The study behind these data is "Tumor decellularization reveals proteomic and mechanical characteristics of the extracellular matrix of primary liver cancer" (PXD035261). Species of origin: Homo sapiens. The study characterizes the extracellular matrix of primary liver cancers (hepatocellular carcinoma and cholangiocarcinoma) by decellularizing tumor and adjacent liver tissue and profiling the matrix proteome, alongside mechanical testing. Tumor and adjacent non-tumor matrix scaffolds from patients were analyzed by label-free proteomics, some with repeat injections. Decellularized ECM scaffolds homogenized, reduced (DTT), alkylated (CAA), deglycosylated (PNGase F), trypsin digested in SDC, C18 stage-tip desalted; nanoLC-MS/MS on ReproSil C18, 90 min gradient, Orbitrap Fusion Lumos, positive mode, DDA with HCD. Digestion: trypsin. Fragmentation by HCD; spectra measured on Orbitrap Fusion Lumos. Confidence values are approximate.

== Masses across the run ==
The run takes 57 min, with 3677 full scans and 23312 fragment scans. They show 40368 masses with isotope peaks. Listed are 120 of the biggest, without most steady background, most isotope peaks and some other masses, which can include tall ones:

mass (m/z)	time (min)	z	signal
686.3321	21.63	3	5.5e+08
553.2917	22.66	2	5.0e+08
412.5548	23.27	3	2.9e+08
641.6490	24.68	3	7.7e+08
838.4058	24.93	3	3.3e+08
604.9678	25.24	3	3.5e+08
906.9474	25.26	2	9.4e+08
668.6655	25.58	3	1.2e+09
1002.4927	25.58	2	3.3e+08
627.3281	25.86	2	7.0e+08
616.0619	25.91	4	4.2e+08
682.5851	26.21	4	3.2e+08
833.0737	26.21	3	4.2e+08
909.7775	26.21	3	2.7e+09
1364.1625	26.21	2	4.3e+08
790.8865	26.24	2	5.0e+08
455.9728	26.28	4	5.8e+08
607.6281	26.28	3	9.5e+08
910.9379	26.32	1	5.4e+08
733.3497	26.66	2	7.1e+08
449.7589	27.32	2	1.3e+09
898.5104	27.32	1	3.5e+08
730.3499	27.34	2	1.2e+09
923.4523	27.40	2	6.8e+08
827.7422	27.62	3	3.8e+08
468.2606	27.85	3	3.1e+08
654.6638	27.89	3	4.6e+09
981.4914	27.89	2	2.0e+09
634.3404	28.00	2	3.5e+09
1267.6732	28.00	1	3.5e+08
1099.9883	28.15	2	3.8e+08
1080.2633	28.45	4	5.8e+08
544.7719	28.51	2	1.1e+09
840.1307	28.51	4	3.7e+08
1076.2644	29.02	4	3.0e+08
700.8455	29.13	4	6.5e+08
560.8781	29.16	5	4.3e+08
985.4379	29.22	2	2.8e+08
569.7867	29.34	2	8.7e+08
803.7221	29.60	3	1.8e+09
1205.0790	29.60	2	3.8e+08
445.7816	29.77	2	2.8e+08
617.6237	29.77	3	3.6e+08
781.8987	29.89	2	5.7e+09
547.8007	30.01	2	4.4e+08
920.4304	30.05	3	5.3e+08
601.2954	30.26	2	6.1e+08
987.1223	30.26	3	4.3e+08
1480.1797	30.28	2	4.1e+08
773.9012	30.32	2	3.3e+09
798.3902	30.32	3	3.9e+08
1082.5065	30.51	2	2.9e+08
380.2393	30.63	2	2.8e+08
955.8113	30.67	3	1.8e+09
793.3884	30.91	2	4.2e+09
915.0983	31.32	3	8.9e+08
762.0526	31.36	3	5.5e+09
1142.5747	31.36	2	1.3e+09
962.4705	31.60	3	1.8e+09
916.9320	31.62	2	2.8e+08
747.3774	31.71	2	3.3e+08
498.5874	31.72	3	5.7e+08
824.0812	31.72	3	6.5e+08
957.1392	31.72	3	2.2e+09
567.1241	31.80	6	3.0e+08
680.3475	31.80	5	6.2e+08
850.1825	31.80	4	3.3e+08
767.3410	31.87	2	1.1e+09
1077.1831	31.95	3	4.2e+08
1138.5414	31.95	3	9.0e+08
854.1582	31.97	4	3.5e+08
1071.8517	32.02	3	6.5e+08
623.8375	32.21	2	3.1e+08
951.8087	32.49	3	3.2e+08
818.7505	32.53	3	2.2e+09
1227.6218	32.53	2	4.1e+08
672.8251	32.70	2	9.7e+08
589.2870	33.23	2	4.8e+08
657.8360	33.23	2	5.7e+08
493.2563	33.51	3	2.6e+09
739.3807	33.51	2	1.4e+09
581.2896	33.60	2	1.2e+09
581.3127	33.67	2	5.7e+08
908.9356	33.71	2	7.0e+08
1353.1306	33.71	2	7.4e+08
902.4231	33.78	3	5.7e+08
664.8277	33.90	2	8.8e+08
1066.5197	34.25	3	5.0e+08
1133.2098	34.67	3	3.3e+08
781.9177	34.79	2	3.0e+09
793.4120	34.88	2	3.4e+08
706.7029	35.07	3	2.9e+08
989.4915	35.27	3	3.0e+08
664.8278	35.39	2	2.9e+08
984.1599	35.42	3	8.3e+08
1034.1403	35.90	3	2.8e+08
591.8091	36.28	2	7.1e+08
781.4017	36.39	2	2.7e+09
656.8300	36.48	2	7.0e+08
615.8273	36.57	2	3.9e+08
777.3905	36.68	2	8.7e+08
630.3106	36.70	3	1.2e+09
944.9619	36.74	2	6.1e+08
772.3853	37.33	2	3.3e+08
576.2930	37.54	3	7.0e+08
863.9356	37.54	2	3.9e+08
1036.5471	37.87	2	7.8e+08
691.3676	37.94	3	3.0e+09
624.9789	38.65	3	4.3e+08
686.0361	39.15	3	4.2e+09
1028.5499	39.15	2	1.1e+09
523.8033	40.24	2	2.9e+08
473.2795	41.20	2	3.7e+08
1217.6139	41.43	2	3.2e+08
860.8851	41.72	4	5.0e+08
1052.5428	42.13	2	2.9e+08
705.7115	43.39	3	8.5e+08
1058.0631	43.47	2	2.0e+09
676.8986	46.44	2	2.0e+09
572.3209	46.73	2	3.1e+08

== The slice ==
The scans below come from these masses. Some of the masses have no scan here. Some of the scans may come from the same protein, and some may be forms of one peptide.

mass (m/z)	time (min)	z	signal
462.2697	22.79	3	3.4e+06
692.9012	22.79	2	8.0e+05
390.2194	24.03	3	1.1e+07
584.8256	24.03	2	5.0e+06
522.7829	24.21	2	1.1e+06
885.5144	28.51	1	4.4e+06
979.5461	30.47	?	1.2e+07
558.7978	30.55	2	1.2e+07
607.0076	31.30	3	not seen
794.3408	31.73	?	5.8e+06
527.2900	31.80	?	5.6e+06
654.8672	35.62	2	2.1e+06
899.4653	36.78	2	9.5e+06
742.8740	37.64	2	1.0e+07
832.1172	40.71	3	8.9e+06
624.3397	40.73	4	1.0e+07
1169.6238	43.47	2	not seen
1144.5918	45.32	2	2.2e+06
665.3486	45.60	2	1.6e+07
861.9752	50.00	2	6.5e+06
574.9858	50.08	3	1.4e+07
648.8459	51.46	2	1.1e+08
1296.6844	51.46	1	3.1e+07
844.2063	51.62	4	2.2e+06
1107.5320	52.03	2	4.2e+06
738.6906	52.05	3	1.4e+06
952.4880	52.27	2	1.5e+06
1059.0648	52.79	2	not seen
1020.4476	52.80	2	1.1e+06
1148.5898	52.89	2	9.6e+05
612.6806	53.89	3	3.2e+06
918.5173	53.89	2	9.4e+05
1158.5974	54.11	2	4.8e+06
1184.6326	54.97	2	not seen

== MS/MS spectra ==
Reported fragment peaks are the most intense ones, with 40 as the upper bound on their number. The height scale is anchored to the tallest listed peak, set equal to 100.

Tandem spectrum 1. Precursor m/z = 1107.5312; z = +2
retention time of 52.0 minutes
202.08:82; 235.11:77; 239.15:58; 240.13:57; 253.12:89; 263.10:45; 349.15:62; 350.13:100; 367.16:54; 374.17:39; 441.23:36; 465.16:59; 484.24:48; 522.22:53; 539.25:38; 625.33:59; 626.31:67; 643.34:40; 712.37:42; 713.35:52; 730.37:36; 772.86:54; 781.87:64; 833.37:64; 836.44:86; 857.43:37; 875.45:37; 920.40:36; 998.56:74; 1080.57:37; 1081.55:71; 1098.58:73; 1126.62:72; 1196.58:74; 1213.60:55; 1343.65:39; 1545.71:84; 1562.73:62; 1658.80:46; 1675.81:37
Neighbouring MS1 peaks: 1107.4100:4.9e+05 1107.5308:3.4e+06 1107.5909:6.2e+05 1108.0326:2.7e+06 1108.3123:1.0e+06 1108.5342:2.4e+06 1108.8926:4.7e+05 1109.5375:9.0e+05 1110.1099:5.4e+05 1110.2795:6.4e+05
Peak annotations: 253.12 [y2]; 367.16 [y3]; 539.25 [y5]; 643.34 [b6]; 730.37 [b7]; 1098.58 [b11]; 1213.60 [b12]; 1562.73 [b15]; 781.87 [b15(2+)]; 1675.81 [b16]; 235.11 [y2-H2O]; 349.15 [y3-H2O]; 350.13 [y3-NH3]; 522.22 [y5-NH3]; 239.15 [b2-H2O]; 240.13 [b2-NH3]; 625.33 [b6-H2O]; 626.31 [b6-NH3]; 713.35 [b7-NH3]; 484.24 [b10-H2O(2+)]; 1080.57 [b11-H2O]; 1081.55 [b11-NH3]; 1196.58 [b12-NH3]; 1343.65 [b13-NH3]; 1545.71 [b15-NH3]; 772.86 [b15-H2O(2+)]; 1658.80 [b16-NH3]; 202.08 [int NS]; 263.10 [int DF]; 374.17 [int TANS]; 465.16 [int DFSD]
Proposed sequence: QKTGLDSPTGIDFSDITANSF
Match confidence: fairly confident
From: Fibronectin (FN1, P02751)

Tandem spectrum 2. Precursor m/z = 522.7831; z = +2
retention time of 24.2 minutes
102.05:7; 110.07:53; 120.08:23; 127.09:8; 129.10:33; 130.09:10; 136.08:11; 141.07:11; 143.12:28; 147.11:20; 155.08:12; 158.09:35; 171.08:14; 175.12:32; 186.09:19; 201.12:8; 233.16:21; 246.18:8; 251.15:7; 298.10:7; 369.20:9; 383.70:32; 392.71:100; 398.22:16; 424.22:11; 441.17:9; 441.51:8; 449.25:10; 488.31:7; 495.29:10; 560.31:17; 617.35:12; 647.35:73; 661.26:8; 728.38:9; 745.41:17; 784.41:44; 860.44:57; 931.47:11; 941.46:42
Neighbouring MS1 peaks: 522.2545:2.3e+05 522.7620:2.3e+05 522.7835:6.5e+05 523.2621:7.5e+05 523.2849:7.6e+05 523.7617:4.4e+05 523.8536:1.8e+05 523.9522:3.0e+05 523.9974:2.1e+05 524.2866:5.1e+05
Peak annotations: 175.12 [y1]; 560.31 [y5]; 647.35 [y6]; 784.41 [y7]; 392.71 [y7(2+)]; 449.25 [y8(2+)]; 398.22 [b3]; 158.09 [y1-NH3]; 383.70 [y7-H2O(2+)]; 233.16 [a2]; 201.12 [int SI]; 251.15 [int LH]; 110.07 [Imm-H]; 120.08 [Imm-F]
Proposed sequence: FLHSNSIAR
Match confidence: confident
From: Asporin (ASPN, Q9BXN1)

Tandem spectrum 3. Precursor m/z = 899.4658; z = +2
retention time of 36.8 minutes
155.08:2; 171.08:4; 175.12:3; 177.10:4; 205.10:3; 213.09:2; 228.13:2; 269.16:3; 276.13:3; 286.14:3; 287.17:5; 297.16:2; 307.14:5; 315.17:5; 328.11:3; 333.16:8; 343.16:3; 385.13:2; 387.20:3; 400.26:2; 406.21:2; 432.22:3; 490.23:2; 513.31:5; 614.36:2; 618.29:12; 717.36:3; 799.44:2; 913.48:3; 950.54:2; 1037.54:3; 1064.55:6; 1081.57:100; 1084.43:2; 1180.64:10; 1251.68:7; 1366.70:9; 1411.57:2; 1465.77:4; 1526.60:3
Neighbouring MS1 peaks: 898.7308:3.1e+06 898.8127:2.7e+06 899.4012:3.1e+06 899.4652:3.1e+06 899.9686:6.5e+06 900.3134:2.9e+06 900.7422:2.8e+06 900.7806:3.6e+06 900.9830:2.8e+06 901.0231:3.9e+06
Peak annotations: 175.12 [y1]; 513.31 [y4]; 614.36 [y5]; 799.44 [y7]; 913.48 [y8]; 1081.57 [y10]; 1180.64 [y11]; 1251.68 [y12]; 1366.70 [y13]; 1465.77 [y14]; 205.10 [b2]; 333.16 [b3]; 432.22 [b4]; 618.29 [b6]; 717.36 [b7]; 1064.55 [y10-NH3]; 177.10 [a2]; 228.13 [int QV]; 276.13 [int FQ]; 286.14 [int VDA]; 343.16 [int QVD]; 490.23 [int FQVD]
Proposed sequence: GFQVDAVPANGQTPIQR
Match confidence: confident
From: Fibronectin (FN1, P02751)

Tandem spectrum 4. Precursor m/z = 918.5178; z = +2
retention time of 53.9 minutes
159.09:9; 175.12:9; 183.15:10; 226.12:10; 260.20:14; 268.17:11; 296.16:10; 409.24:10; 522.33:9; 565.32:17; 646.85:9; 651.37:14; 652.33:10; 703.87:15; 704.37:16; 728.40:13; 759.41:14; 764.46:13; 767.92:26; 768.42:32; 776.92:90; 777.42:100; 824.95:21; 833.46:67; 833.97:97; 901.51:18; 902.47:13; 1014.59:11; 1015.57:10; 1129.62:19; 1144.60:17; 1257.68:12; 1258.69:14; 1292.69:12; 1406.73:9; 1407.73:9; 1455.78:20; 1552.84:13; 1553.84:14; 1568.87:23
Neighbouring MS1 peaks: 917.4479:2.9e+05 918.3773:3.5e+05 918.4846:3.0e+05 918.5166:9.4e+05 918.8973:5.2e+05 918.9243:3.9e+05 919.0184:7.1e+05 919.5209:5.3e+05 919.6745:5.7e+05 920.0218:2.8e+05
Peak annotations: 260.20 [y2]; 652.33 [y5]; 902.47 [y7]; 1144.60 [y9]; 1257.68 [y10]; 1568.87 [y13]; 833.46 [y14(2+)]; 268.17 [b3]; 824.95 [y14-NH3(2+)]; 296.16 [int PPT]; 409.24 [int LPPT]; 522.33 [int PPTLL]; 651.37 [int PPTLLE]; 833.97 [y14(2+)+i]; 1258.69 [y10+i]
Proposed sequence: GLPPTLLELHLDYNKI
Match confidence: confident
From: Asporin (ASPN, Q9BXN1)

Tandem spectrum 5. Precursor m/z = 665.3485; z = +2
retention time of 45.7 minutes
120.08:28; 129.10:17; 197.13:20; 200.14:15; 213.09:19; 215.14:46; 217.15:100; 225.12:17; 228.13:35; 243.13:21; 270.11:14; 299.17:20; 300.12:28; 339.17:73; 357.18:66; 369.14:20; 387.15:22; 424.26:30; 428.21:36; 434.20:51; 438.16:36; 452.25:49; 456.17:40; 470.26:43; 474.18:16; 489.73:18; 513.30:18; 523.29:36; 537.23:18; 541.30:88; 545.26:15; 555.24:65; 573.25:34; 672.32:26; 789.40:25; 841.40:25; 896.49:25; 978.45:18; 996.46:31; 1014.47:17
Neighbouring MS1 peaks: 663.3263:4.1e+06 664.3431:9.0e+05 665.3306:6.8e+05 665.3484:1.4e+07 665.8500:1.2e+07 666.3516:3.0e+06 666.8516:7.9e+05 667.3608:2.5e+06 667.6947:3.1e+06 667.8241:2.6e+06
Peak annotations: 217.15 [y2]; 789.40 [y8]; 243.13 [b2]; 357.18 [b3]; 470.26 [b4]; 541.30 [b5]; 1014.47 [b10]; 225.12 [b2-H2O]; 339.17 [b3-H2O]; 452.25 [b4-H2O]; 523.29 [b5-H2O]; 996.46 [b10-H2O]; 215.14 [a2]; 513.30 [a5]; 200.14 [int IN-CO]; 213.09 [int PD]; 228.13 [int IN]; 299.17 [int NLA]; 300.12 [int PDS]; 387.15 [int PDSS]; 474.18 [int PDSSS]; 573.25 [int PDSSSV]
Proposed sequence: EINLAPDSSSVVV
Match confidence: confident
From: Fibronectin (FN1, P02751)

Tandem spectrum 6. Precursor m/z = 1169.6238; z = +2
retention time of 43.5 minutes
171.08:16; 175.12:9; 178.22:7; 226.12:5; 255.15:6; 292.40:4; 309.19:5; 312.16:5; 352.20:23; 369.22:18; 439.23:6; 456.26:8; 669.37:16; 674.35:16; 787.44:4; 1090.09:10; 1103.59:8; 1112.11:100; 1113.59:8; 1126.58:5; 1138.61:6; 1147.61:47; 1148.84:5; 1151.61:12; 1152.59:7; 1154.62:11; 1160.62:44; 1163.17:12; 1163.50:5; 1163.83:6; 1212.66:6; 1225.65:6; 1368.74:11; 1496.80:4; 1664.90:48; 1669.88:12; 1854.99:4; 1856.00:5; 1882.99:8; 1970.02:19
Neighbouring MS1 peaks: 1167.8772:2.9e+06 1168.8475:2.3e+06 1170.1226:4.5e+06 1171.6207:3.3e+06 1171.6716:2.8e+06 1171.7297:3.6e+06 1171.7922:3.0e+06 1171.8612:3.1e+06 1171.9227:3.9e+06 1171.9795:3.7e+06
Peak annotations: 175.12 [y1]; 369.22 [y3]; 456.26 [y4]; 669.37 [y6]; 1113.59 [y10]; 1212.66 [y11]; 1368.74 [y13]; 1496.80 [y14]; 1664.90 [y16]; 1112.11 [y21(2+)]; 674.35 [b6]; 1126.58 [b11]; 1225.65 [b12]; 1669.88 [b16]; 1882.99 [b18]; 1970.02 [b19]; 255.15 [y2-NH3]; 352.20 [y3-NH3]; 439.23 [y4-NH3]; 1103.59 [y21-NH3(2+)]; 312.16 [b3-H2O]; 1854.99 [a18]; 1160.62 [precursor-H2O(2+)]; 1856.00 [a18+i]
Proposed sequence: DTLTSRPAQGVVTTLENVSPPR
Match confidence: fairly confident
From: Fibronectin (FN1, P02751)

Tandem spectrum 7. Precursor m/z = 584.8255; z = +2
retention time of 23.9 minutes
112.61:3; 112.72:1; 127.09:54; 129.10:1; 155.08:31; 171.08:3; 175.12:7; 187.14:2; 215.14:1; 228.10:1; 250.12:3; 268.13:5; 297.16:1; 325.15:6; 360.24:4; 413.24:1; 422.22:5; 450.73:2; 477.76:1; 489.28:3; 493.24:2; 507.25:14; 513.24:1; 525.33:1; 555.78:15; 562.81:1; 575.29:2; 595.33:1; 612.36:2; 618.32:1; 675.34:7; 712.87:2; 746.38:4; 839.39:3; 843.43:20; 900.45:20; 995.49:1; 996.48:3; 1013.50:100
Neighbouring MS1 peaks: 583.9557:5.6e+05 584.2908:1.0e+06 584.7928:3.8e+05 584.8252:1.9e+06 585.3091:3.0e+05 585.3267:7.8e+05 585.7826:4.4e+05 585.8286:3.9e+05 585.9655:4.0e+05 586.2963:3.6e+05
Peak annotations: 175.12 [y1]; 525.33 [y4]; 612.36 [y5]; 413.24 [y7(2+)]; 477.76 [y8(2+)]; 215.14 [b2]; 595.33 [y5-NH3]; 187.14 [a2]
Proposed sequence: TLENVSPPRR
Match confidence: fairly confident
From: Fibronectin (FN1, P02751)

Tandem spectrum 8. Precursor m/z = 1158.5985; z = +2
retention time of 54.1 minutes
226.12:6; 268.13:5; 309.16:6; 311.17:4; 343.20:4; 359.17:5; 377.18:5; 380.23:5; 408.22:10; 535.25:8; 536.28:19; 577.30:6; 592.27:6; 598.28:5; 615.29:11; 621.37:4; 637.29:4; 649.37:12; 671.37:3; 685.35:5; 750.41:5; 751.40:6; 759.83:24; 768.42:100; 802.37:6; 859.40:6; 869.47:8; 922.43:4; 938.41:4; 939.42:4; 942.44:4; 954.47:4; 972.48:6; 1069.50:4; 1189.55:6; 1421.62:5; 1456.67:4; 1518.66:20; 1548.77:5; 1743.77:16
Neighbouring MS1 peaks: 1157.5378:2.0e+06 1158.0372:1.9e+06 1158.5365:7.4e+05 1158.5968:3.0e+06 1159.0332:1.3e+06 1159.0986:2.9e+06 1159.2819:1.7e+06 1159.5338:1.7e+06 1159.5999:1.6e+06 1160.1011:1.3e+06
Peak annotations: 671.37 [y6]; 768.42 [y7]; 869.47 [y8]; 377.18 [b3]; 577.30 [b5]; 1548.77 [b14]; 343.20 [y3-H2O]; 750.41 [y7-H2O]; 751.40 [y7-NH3]; 359.17 [b3-H2O]; 309.16 [int PPN]; 311.17 [int PNV]; 408.22 [int PPNV]; 536.28 [int PPNVQ]; 649.37 [int PPNVQL]
Proposed sequence: FTQVTPTSLSAQWTPPNVQLT
Match confidence: fairly confident
From: Fibronectin (FN1, P02751)

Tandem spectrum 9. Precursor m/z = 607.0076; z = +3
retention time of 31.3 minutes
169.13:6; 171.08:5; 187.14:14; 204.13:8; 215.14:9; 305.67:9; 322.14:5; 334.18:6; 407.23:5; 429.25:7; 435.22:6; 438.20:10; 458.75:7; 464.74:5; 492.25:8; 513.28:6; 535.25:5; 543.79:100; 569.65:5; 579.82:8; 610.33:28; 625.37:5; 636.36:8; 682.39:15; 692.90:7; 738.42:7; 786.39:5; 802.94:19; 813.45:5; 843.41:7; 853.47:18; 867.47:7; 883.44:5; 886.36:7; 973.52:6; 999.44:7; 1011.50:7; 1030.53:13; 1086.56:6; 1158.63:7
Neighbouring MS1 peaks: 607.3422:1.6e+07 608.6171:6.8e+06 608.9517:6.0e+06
Peak annotations: 513.28 [y5]; 610.33 [y6]; 305.67 [y6(2+)]; 738.42 [y7]; 867.47 [y8]; 1030.53 [y9]; 1158.63 [y10]; 579.82 [y10(2+)]; 636.36 [y11(2+)]; 692.90 [y12(2+)]; 802.94 [y14(2+)]; 853.47 [y15(2+)]; 215.14 [b2]; 435.22 [b4]; 682.39 [b12(2+)]; 187.14 [a2]; 407.23 [a4]; 322.14 [int TGY]; 334.18 [int GYI]
Proposed sequence: ITGYIIKYEKPGSPPR
Match confidence: confident
From: Fibronectin (FN1, P02751)

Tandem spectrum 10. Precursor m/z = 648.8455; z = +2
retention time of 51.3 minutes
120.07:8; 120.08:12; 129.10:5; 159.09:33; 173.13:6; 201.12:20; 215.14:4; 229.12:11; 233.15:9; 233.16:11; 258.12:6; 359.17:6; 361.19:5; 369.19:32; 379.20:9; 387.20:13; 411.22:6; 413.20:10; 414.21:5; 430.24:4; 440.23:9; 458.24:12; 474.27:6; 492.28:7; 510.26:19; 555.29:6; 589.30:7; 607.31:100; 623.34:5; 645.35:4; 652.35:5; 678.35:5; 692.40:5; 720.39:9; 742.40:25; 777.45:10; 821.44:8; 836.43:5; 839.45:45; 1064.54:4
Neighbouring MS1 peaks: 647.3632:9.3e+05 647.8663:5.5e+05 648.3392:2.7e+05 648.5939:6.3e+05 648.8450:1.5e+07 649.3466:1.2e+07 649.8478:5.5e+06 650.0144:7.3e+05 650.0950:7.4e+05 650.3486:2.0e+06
Peak annotations: 120.07 [y1]; 233.15 [y2]; 645.35 [y6]; 742.40 [y7]; 839.45 [y8]; 201.12 [b2]; 387.20 [b3]; 458.24 [b4]; 555.29 [b5]; 652.35 [b6]; 836.43 [b8]; 1064.54 [b10]; 215.14 [y2-H2O]; 821.44 [y8-H2O]; 369.19 [b3-H2O]; 440.23 [b4-H2O]; 173.13 [a2]; 430.24 [a4]; 229.12 [int ID]; 258.12 [int WA]; 359.17 [int TWA]; 379.20 [int PPPS]; 413.20 [int PSID]; 492.28 [int PPPSI]; 510.26 [int PPSID]; 607.31 [int PPPSID]; 623.34 [int PPSIDL]; 159.09 [Imm-W]
Proposed sequence: VTWAPPPSIDLT
Match confidence: confident
From: Fibronectin (FN1, P02751)

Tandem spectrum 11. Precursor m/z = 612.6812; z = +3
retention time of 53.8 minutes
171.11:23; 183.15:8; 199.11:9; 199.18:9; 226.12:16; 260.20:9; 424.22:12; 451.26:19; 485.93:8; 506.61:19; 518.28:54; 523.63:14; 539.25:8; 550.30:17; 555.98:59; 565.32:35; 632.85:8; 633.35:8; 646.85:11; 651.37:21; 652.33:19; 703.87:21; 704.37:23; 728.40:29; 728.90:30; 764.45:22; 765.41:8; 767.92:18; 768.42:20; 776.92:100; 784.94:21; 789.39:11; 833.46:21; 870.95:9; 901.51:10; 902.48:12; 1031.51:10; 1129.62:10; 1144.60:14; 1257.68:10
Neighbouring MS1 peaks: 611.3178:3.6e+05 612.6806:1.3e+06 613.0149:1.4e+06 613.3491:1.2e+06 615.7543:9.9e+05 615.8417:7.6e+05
The same neutral mass as scan 4, in a different charge state and at about the same time. Recurring here: scan 4's y2, y5, y7, y9, y10 and y14(2+).
Peak annotations: 260.20 [y2]; 652.33 [y5]; 765.41 [y6]; 902.48 [y7]; 1144.60 [y9]; 1257.68 [y10]; 784.94 [y13(2+)]; 523.63 [y13(3+)]; 833.46 [y14(2+)]; 555.98 [y14(3+)]; 171.11 [b2]
Proposed sequence: GLPPTLLELHLDYNKI
Match confidence: confident
From: Asporin (ASPN, Q9BXN1)

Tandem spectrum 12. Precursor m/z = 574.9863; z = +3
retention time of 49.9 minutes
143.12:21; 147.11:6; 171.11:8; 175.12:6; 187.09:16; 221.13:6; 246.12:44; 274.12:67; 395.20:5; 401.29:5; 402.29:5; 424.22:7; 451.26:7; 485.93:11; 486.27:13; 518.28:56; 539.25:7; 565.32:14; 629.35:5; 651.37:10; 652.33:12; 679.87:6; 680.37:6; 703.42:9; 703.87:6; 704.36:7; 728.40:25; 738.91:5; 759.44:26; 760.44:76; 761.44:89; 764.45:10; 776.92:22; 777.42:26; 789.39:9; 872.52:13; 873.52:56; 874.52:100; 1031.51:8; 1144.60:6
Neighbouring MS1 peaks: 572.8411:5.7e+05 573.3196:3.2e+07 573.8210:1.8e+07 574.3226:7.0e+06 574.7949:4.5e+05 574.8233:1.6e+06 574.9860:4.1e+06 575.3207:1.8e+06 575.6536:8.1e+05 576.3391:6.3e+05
Compared with scan 4, the neutral mass is about 113.08 Da lighter. Shifted by that mass: scan 4's y2 to 147.11 (y1 here), y5 to 539.25 (y4 here), y7 to 789.39 (y6 here), y9 to 1031.51 (y8 here), y10 to 1144.60 (y9 here).
Peak annotations: 147.11 [y1]; 424.22 [y3]; 539.25 [y4]; 652.33 [y5]; 789.39 [y6]; 395.20 [y6(2+)]; 1031.51 [y8]; 1144.60 [y9]; 629.35 [y10(2+)]; 679.87 [y11(2+)]; 728.40 [y12(2+)]; 485.93 [y12(3+)]; 776.92 [y13(2+)]; 518.28 [y13(3+)]; 171.11 [b2]; 143.12 [a2]; 486.27 [y12(3+)+i]; 680.37 [y11(2+)+i]; 777.42 [y13(2+)+i]
Proposed sequence: GLPPTLLELHLDYNK
Match confidence: confident
From: Asporin (ASPN, Q9BXN1)

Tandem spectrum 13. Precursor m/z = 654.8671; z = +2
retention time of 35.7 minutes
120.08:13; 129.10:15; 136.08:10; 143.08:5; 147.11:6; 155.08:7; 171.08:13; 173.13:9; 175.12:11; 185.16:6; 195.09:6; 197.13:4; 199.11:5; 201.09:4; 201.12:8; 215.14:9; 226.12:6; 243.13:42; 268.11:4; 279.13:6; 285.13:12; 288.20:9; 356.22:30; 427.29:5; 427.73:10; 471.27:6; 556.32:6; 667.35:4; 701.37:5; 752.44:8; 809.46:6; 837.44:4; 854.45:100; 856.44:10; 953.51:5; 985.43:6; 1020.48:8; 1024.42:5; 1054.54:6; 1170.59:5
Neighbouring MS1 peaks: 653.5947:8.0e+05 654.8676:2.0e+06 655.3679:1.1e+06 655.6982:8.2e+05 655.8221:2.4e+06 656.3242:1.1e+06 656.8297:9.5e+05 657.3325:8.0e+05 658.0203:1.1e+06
Peak annotations: 175.12 [y1]; 471.27 [y5]; 854.45 [y9]; 427.73 [y9(2+)]; 953.51 [y10]; 243.13 [b2]; 356.22 [b3]; 215.14 [a2]; 143.08 [int AA]; 155.08 [int PG]; 197.13 [int VP]; 226.12 [int QP]
Proposed sequence: LELVPSAQPGAAR
Match confidence: fairly confident
From: von Willebrand factor A domain-containing protein 1 (VWA1, Q6PCB0)

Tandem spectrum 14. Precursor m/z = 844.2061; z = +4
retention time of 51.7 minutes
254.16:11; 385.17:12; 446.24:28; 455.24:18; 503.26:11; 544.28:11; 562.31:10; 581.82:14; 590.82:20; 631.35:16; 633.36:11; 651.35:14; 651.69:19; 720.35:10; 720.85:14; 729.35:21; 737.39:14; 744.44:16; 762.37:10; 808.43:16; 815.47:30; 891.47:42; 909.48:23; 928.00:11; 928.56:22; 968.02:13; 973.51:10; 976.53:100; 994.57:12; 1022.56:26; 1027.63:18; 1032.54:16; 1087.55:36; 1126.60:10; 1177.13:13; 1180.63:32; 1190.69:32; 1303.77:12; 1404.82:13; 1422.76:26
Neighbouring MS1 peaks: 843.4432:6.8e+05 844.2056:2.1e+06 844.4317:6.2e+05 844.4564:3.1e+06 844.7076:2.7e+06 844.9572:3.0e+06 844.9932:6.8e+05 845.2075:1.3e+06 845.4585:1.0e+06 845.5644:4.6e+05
Peak annotations: 503.26 [y4]; 631.35 [y5]; 744.44 [y6]; 815.47 [y7]; 928.56 [y8]; 1027.63 [y9]; 1190.69 [y10]; 1303.77 [y11]; 1404.82 [y12]; 928.00 [y16(2+)]; 976.53 [y17(2+)]; 651.35 [y17(3+)]; 254.16 [b2]; 737.39 [b7]; 808.43 [b8]; 909.48 [b9]; 455.24 [b9(2+)]; 1022.56 [b10]; 562.31 [b11(2+)]; 1180.63 [b12]; 590.82 [b12(2+)]; 1422.76 [b14]; 968.02 [y17-NH3(2+)]; 1032.54 [y18-NH3(2+)]; 891.47 [b9-H2O]; 446.24 [b9-H2O(2+)]; 581.82 [b12-H2O(2+)]; 994.57 [a10]; 385.17 [int EPGT]; 651.69 [y17(3+)+i]
Proposed sequence: PRPGVTEATITGLEPGTEYTIYVIALKNNQK
Match confidence: confident
From: Fibronectin (FN1, P02751)

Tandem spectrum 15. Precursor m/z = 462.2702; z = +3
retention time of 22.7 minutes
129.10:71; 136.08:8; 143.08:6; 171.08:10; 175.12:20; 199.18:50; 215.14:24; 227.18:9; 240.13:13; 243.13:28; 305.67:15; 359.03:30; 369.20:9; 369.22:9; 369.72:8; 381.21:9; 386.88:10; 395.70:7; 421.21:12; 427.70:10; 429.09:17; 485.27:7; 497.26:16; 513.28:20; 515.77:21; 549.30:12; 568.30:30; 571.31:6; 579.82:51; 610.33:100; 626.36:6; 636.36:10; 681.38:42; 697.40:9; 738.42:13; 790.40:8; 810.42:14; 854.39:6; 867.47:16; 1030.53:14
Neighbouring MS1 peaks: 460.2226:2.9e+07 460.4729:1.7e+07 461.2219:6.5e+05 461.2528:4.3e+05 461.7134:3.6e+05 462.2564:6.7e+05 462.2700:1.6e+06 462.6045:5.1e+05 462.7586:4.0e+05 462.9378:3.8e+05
Against scan 9, this peptide measures about 434.21 Da lighter. Shared peaks include that scan's y5, y6, y6(2+), y7, y8, y9, y10(2+) and y11(2+).
Peak annotations: 175.12 [y1]; 369.22 [y3]; 513.28 [y5]; 610.33 [y6]; 305.67 [y6(2+)]; 738.42 [y7]; 369.72 [y7(2+)]; 867.47 [y8]; 1030.53 [y9]; 515.77 [y9(2+)]; 579.82 [y10(2+)]; 386.88 [y10(3+)]; 636.36 [y11(2+)]; 227.18 [b2]; 571.31 [y10-NH3(2+)]; 199.18 [a2]; 421.21 [int KYE]; 549.30 [int KYEK]; 136.08 [Imm-Y]
Proposed sequence: IIKYEKPGSPPR
Match confidence: confident
From: Fibronectin (FN1, P02751)

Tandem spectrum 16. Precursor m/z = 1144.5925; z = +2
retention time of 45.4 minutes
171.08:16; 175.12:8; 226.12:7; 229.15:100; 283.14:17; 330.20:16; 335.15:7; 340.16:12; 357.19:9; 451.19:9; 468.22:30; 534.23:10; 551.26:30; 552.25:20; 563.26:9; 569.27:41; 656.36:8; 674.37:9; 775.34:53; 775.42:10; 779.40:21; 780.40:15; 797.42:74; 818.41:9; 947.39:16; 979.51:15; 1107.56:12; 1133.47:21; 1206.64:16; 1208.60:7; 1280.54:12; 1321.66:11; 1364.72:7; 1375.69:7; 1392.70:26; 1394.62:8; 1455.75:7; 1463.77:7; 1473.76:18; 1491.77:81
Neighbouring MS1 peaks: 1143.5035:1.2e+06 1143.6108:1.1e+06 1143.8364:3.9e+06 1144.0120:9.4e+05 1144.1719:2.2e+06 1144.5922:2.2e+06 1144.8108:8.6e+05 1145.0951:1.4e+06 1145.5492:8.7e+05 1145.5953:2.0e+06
Peak annotations: 229.15 [y2]; 330.20 [y3]; 797.42 [y8]; 674.37 [b6]; 775.42 [b7]; 979.51 [b9]; 1107.56 [b10]; 1206.64 [b11]; 1321.66 [b12]; 1392.70 [b13]; 1491.77 [b14]; 779.40 [y8-H2O]; 656.36 [b6-H2O]; 1473.76 [b14-H2O]; 1463.77 [a14]; 283.14 [int PAN]; 340.16 [int PANG]; 468.22 [int PANGQ]; 569.27 [int PANGQT]
Proposed sequence: TKTETITGFQVDAVPANGQTPI
Match confidence: fairly confident
From: Fibronectin (FN1, P02751)

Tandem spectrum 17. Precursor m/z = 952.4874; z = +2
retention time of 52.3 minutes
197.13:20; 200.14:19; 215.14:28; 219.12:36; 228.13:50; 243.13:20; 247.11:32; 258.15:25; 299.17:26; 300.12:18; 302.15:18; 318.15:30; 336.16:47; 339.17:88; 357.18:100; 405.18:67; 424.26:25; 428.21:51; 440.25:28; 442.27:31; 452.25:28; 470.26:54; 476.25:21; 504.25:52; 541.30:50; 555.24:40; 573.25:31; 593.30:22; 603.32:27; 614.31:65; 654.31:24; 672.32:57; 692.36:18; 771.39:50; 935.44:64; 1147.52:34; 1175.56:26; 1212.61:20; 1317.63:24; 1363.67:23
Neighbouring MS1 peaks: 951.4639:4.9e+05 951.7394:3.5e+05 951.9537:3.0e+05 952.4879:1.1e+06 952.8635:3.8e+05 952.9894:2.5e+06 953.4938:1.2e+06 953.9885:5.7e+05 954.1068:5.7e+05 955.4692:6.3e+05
Against scan 5, the neutral mass is about 574.28 Da heavier. The peaks in common include scan 5's b2, b3, b4 and b5. Shifted by that mass: that scan's y8 to 1363.67 (y14 here).
Peak annotations: 336.16 [y3]; 593.30 [y6]; 692.36 [y7]; 1363.67 [y14]; 243.13 [b2]; 357.18 [b3]; 470.26 [b4]; 541.30 [b5]; 1212.61 [b12]; 318.15 [y3-H2O]; 339.17 [b3-H2O]; 452.25 [b4-H2O]; 215.14 [a2]; 442.27 [a4]; 258.15 [int SGL]; 299.17 [int NLA]; 300.12 [int PDS]; 405.18 [int SGLM(ox)]; 573.25 [int PDSSSV]
Proposed sequence: EINLAPDSSSVVVSGLM(ox)VA
Match confidence: fairly confident
From: Fibronectin (FN1, P02751)

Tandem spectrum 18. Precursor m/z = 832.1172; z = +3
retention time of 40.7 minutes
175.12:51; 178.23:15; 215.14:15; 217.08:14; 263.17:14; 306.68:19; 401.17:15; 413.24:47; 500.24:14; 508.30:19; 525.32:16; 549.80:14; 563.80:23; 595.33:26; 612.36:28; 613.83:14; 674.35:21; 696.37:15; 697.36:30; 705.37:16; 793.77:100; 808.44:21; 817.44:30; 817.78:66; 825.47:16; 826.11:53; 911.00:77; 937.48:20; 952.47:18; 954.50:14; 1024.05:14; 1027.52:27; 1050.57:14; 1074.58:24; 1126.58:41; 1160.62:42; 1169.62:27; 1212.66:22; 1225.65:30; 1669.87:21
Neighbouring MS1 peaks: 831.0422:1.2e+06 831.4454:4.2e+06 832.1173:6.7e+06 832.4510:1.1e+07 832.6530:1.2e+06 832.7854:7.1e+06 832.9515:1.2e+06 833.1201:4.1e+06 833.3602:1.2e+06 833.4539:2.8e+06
Compared with scan 6, the neutral mass is about 156.10 Da heavier. The peaks in common include scan 6's b6, b11, b12, b16 and y1. Shifted by that mass: that scan's y3 to 525.32 (y4 here), y4 to 612.36 (y5 here), y6 to 825.47 (y7 here).
Peak annotations: 175.12 [y1]; 525.32 [y4]; 263.17 [y4(2+)]; 612.36 [y5]; 306.68 [y5(2+)]; 825.47 [y7]; 413.24 [y7(2+)]; 954.50 [y8]; 911.00 [y17(2+)]; 793.77 [y22(3+)]; 217.08 [b2]; 674.35 [b6]; 1027.52 [b10]; 1126.58 [b11]; 563.80 [b11(2+)]; 1225.65 [b12]; 1669.87 [b16]; 1160.62 [b22(2+)]; 508.30 [y4-NH3]; 595.33 [y5-NH3]; 808.44 [y7-NH3]; 937.48 [y8-NH3]; 1050.57 [y9-NH3]; 1024.05 [y19-NH3(2+)]; 1074.58 [y20-NH3(2+)]; 500.24 [b5-H2O]; 705.37 [b14-H2O(2+)]; 826.11 [precursor-H2O(3+)]; 215.14 [int TL]
Proposed sequence: DTLTSRPAQGVVTTLENVSPPRR
Match confidence: fairly confident
From: Fibronectin (FN1, P02751)

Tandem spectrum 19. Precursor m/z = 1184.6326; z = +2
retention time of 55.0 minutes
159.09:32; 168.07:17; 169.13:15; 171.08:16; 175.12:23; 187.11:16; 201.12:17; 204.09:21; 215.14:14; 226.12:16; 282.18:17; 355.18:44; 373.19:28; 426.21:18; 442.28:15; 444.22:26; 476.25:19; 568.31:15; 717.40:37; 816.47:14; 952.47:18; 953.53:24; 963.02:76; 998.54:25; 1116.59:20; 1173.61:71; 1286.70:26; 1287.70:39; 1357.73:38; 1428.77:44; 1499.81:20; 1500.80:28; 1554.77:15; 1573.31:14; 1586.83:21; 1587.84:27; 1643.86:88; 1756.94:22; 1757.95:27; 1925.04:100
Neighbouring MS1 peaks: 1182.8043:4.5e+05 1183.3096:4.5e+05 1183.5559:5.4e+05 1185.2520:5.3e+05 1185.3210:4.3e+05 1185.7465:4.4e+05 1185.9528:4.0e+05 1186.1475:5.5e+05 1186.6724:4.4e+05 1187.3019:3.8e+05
Peak annotations: 175.12 [y1]; 442.28 [y4]; 717.40 [y6]; 816.47 [y7]; 953.53 [y8]; 1116.59 [y9]; 1173.61 [y10]; 1286.70 [y11]; 1357.73 [y12]; 1428.77 [y13]; 1499.81 [y14]; 1586.83 [y15]; 1643.86 [y16]; 1756.94 [y17]; 1925.04 [y19]; 963.02 [y19(2+)]; 998.54 [y20(2+)]; 187.11 [b2]; 373.19 [b3]; 444.22 [b4]; 355.18 [b3-H2O]; 426.21 [b4-H2O]; 282.18 [int PAL]; 159.09 [Imm-W]; 1287.70 [y11+i]; 1500.80 [y14+i]; 1587.84 [y15+i]; 1757.95 [y17+i]
Proposed sequence: VSWAPALGSAAALGYHVQFGPLR
Match confidence: confident
From: von Willebrand factor A domain-containing protein 1 (VWA1, Q6PCB0)

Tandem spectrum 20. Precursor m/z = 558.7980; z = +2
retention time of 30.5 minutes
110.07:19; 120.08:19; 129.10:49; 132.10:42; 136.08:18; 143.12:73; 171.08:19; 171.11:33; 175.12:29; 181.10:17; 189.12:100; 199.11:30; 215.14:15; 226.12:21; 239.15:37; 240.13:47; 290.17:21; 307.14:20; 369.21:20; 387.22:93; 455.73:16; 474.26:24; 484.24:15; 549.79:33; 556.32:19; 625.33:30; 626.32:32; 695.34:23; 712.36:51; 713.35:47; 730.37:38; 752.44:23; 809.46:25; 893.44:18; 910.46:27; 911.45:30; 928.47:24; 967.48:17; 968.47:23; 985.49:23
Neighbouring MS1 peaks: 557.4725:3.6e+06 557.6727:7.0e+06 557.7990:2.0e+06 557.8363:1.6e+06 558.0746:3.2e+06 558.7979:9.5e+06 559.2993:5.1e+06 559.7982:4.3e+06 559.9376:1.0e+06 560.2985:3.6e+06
Peak annotations: 132.10 [y1]; 189.12 [y2]; 290.17 [y3]; 387.22 [y4]; 474.26 [y5]; 730.37 [b7]; 928.47 [b9]; 985.49 [b10]; 171.11 [y2-H2O]; 369.21 [y4-H2O]; 239.15 [b2-H2O]; 240.13 [b2-NH3]; 625.33 [b6-H2O]; 626.32 [b6-NH3]; 712.36 [b7-H2O]; 713.35 [b7-NH3]; 910.46 [b9-H2O]; 911.45 [b9-NH3]; 455.73 [b9-H2O(2+)]; 967.48 [b10-H2O]; 968.47 [b10-NH3]; 484.24 [b10-H2O(2+)]; 549.79 [precursor-H2O(2+)]; 181.10 [int PT-H2O]; 199.11 [int PT]
Proposed sequence: QKTGLDSPTGI
Match confidence: confident
From: Fibronectin (FN1, P02751)

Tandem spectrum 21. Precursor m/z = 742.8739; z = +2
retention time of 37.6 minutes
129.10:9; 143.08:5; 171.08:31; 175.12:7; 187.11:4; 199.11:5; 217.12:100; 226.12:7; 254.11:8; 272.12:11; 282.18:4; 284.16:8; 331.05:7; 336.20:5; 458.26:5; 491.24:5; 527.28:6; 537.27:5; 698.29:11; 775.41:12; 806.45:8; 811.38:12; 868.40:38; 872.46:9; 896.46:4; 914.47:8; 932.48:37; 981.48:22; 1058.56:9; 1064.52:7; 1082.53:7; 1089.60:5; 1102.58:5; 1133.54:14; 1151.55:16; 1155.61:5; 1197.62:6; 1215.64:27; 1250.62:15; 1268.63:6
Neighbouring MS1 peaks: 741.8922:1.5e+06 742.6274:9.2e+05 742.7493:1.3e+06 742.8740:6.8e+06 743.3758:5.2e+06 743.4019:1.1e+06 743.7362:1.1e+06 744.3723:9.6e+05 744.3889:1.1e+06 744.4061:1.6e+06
Peak annotations: 217.12 [y2]; 336.20 [b3]; 698.29 [b6]; 811.38 [b7]; 868.40 [b8]; 981.48 [b9]; 491.24 [b9(2+)]; 1082.53 [b10]; 1268.63 [b12]; 199.11 [y2-H2O]; 1064.52 [b10-H2O]; 1151.55 [b11-H2O]; 1250.62 [b12-H2O]; 187.11 [int SV]; 284.16 [int SVP]
Proposed sequence: VVHC(cam)SDLGLTSVPT
Match confidence: confident
From: Asporin (ASPN, Q9BXN1)

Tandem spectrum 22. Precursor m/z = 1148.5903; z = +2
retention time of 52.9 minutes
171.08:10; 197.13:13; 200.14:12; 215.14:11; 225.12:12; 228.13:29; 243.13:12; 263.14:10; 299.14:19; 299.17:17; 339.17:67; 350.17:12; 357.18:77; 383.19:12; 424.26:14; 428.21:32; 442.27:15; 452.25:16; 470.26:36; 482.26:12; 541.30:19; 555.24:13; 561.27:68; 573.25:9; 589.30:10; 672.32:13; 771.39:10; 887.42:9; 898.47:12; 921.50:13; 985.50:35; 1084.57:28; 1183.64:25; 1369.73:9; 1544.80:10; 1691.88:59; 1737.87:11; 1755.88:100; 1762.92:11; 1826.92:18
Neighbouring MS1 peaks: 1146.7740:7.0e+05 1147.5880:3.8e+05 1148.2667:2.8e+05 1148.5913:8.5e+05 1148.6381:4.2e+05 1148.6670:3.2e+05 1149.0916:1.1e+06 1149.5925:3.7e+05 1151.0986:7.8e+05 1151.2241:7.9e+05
Against scan 17, this peptide measures about 392.21 Da heavier. Shared peaks include that scan's b2, b3, b4 and b5. Moved by the same mass: that scan's y6 to 985.50 (y9 here), y7 to 1084.57 (y10 here), y14 to 1755.88 (y17 here).
Peak annotations: 482.26 [y4]; 898.47 [y8]; 985.50 [y9]; 1084.57 [y10]; 1183.64 [y11]; 1369.73 [y13]; 1755.88 [y17]; 1826.92 [y18]; 243.13 [b2]; 357.18 [b3]; 470.26 [b4]; 541.30 [b5]; 921.50 [y9-CH4SO]; 1691.88 [y17-CH4SO]; 1737.87 [y17-H2O]; 1762.92 [y18-CH4SO]; 225.12 [b2-H2O]; 339.17 [b3-H2O]; 452.25 [b4-H2O]; 215.14 [a2]; 442.27 [a4]; 200.14 [int IN-CO]; 228.13 [int IN]; 299.17 [int NLA]; 573.25 [int PDSSSV]
Proposed sequence: EINLAPDSSSVVVSGLM(ox)VATKY
Match confidence: fairly confident
From: Fibronectin (FN1, P02751)

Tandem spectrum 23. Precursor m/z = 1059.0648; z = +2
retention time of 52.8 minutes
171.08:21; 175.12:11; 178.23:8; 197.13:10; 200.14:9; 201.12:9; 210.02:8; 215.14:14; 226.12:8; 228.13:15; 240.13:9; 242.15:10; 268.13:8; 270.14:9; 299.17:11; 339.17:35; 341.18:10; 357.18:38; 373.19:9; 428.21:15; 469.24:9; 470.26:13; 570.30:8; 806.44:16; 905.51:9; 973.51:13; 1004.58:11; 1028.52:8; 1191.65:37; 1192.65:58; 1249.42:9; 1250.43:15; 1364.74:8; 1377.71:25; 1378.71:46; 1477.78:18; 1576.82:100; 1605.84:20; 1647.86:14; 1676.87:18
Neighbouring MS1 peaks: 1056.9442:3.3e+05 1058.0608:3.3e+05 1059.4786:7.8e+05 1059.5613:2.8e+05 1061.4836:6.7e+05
Relative to scan 5, the neutral mass is about 787.43 Da heavier. The peaks in common include that scan's b3 and b4. Moved by the same mass: scan 5's y2 to 1004.58 (y10 here), y8 to 1576.82 (y16 here).
Peak annotations: 806.44 [y8]; 905.51 [y9]; 1004.58 [y10]; 1364.74 [y14]; 1576.82 [y16]; 1647.86 [y17]; 357.18 [b3]; 470.26 [b4]; 339.17 [b3-H2O]; 215.14 [a2]; 299.17 [int NLA]
Proposed sequence: EINLAPDSSSVVVSGLMVATK
Match confidence: fairly confident
From: Fibronectin (FN1, P02751)

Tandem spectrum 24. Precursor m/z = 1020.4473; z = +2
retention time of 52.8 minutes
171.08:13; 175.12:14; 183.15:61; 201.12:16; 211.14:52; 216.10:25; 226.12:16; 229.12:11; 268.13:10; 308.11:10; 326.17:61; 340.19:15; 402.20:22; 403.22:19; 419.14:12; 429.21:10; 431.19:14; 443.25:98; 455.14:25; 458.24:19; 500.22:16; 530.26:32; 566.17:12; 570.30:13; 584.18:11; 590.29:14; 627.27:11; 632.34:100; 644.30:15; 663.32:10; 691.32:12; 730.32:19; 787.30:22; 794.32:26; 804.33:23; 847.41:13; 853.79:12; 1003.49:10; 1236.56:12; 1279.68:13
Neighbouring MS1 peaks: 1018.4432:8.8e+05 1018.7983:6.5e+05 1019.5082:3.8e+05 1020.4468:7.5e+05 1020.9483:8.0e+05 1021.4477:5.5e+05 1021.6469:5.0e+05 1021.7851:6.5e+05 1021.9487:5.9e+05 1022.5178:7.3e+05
Peak annotations: 443.25 [y4]; 590.29 [y5]; 1236.56 [y10]; 216.10 [b2]; 431.19 [b4]; 530.26 [b5]; 644.30 [b6]; 804.33 [b7]; 627.27 [b6-NH3]; 787.30 [b7-NH3]; 326.17 [int PLD]; 340.19 [int PIE]; 429.21 [int NTNV]; 455.14 [int C(cam)FM(ox)]; 500.22 [int C(cam)PIE]; 584.18 [int EC(cam)FM(ox)]; 794.32 [int PIEC(cam)FM(ox)]
Proposed sequence: TNTNVNC(cam)PIEC(cam)FM(ox)PLDV
Match confidence: fairly confident
From: Fibronectin (FN1, P02751)

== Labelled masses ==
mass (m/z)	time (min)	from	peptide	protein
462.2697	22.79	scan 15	IIKYEKPGSPPR	FN1
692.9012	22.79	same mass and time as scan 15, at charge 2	IIKYEKPGSPPR	FN1
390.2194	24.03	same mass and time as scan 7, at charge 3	TLENVSPPRR	FN1
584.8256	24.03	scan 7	TLENVSPPRR	FN1
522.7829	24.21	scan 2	FLHSNSIAR	ASPN
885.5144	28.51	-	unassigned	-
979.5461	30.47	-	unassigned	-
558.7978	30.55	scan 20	QKTGLDSPTGI	FN1
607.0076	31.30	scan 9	ITGYIIKYEKPGSPPR	FN1
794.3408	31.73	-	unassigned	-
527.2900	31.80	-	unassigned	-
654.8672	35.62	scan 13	LELVPSAQPGAAR	VWA1
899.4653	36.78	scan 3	GFQVDAVPANGQTPIQR	FN1
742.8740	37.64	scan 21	VVHC(cam)SDLGLTSVPT	ASPN
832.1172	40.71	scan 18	DTLTSRPAQGVVTTLENVSPPRR	FN1
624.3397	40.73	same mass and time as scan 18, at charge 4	DTLTSRPAQGVVTTLENVSPPRR	FN1
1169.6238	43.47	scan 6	DTLTSRPAQGVVTTLENVSPPR	FN1
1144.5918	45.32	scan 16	TKTETITGFQVDAVPANGQTPI	FN1
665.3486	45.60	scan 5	EINLAPDSSSVVV	FN1
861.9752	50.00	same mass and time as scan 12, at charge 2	GLPPTLLELHLDYNK	ASPN
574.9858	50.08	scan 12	GLPPTLLELHLDYNK	ASPN
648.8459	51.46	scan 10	VTWAPPPSIDLT	FN1
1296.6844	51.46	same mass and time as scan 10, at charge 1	VTWAPPPSIDLT	FN1
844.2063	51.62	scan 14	PRPGVTEATITGLEPGTEYTIYVIALKNNQK	FN1
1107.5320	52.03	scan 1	QKTGLDSPTGIDFSDITANSF	FN1
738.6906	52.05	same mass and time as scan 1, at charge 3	QKTGLDSPTGIDFSDITANSF	FN1
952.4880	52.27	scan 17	EINLAPDSSSVVVSGLM(ox)VA	FN1
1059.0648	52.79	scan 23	EINLAPDSSSVVVSGLMVATK	FN1
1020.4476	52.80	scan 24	TNTNVNC(cam)PIEC(cam)FM(ox)PLDV	FN1
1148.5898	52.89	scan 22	EINLAPDSSSVVVSGLM(ox)VATKY	FN1
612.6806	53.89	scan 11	GLPPTLLELHLDYNKI	ASPN
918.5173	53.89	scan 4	GLPPTLLELHLDYNKI	ASPN
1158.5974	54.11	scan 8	FTQVTPTSLSAQWTPPNVQLT	FN1
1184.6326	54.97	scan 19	VSWAPALGSAAALGYHVQFGPLR	VWA1

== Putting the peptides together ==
- Scans 1, 3, 5, 6, 7, 8, 9, 10, 14, 15, 16, 17, 18, 20, 22, 23 and 24: 17 peptides of Fibronectin (FN1, P02751). These scans cover residues 1376-1387, 1445-1465, 1821-1841, 1858-1879, 1888-1910, 1927-1950, 2021-2036, 2042-2072 and 2452-2468 of its 2477 residues.
- Scans 2, 4, 11, 12 and 21: 4 peptides of Asporin (ASPN, Q9BXN1). These scans cover residues 85-98, 238-253 and 318-326 of its 380 residues.
- Scans 13 and 19: 2 peptides of von Willebrand factor A domain-containing protein 1 (VWA1, Q6PCB0). These scans cover residues 245-257 and 350-372 of its 445 residues.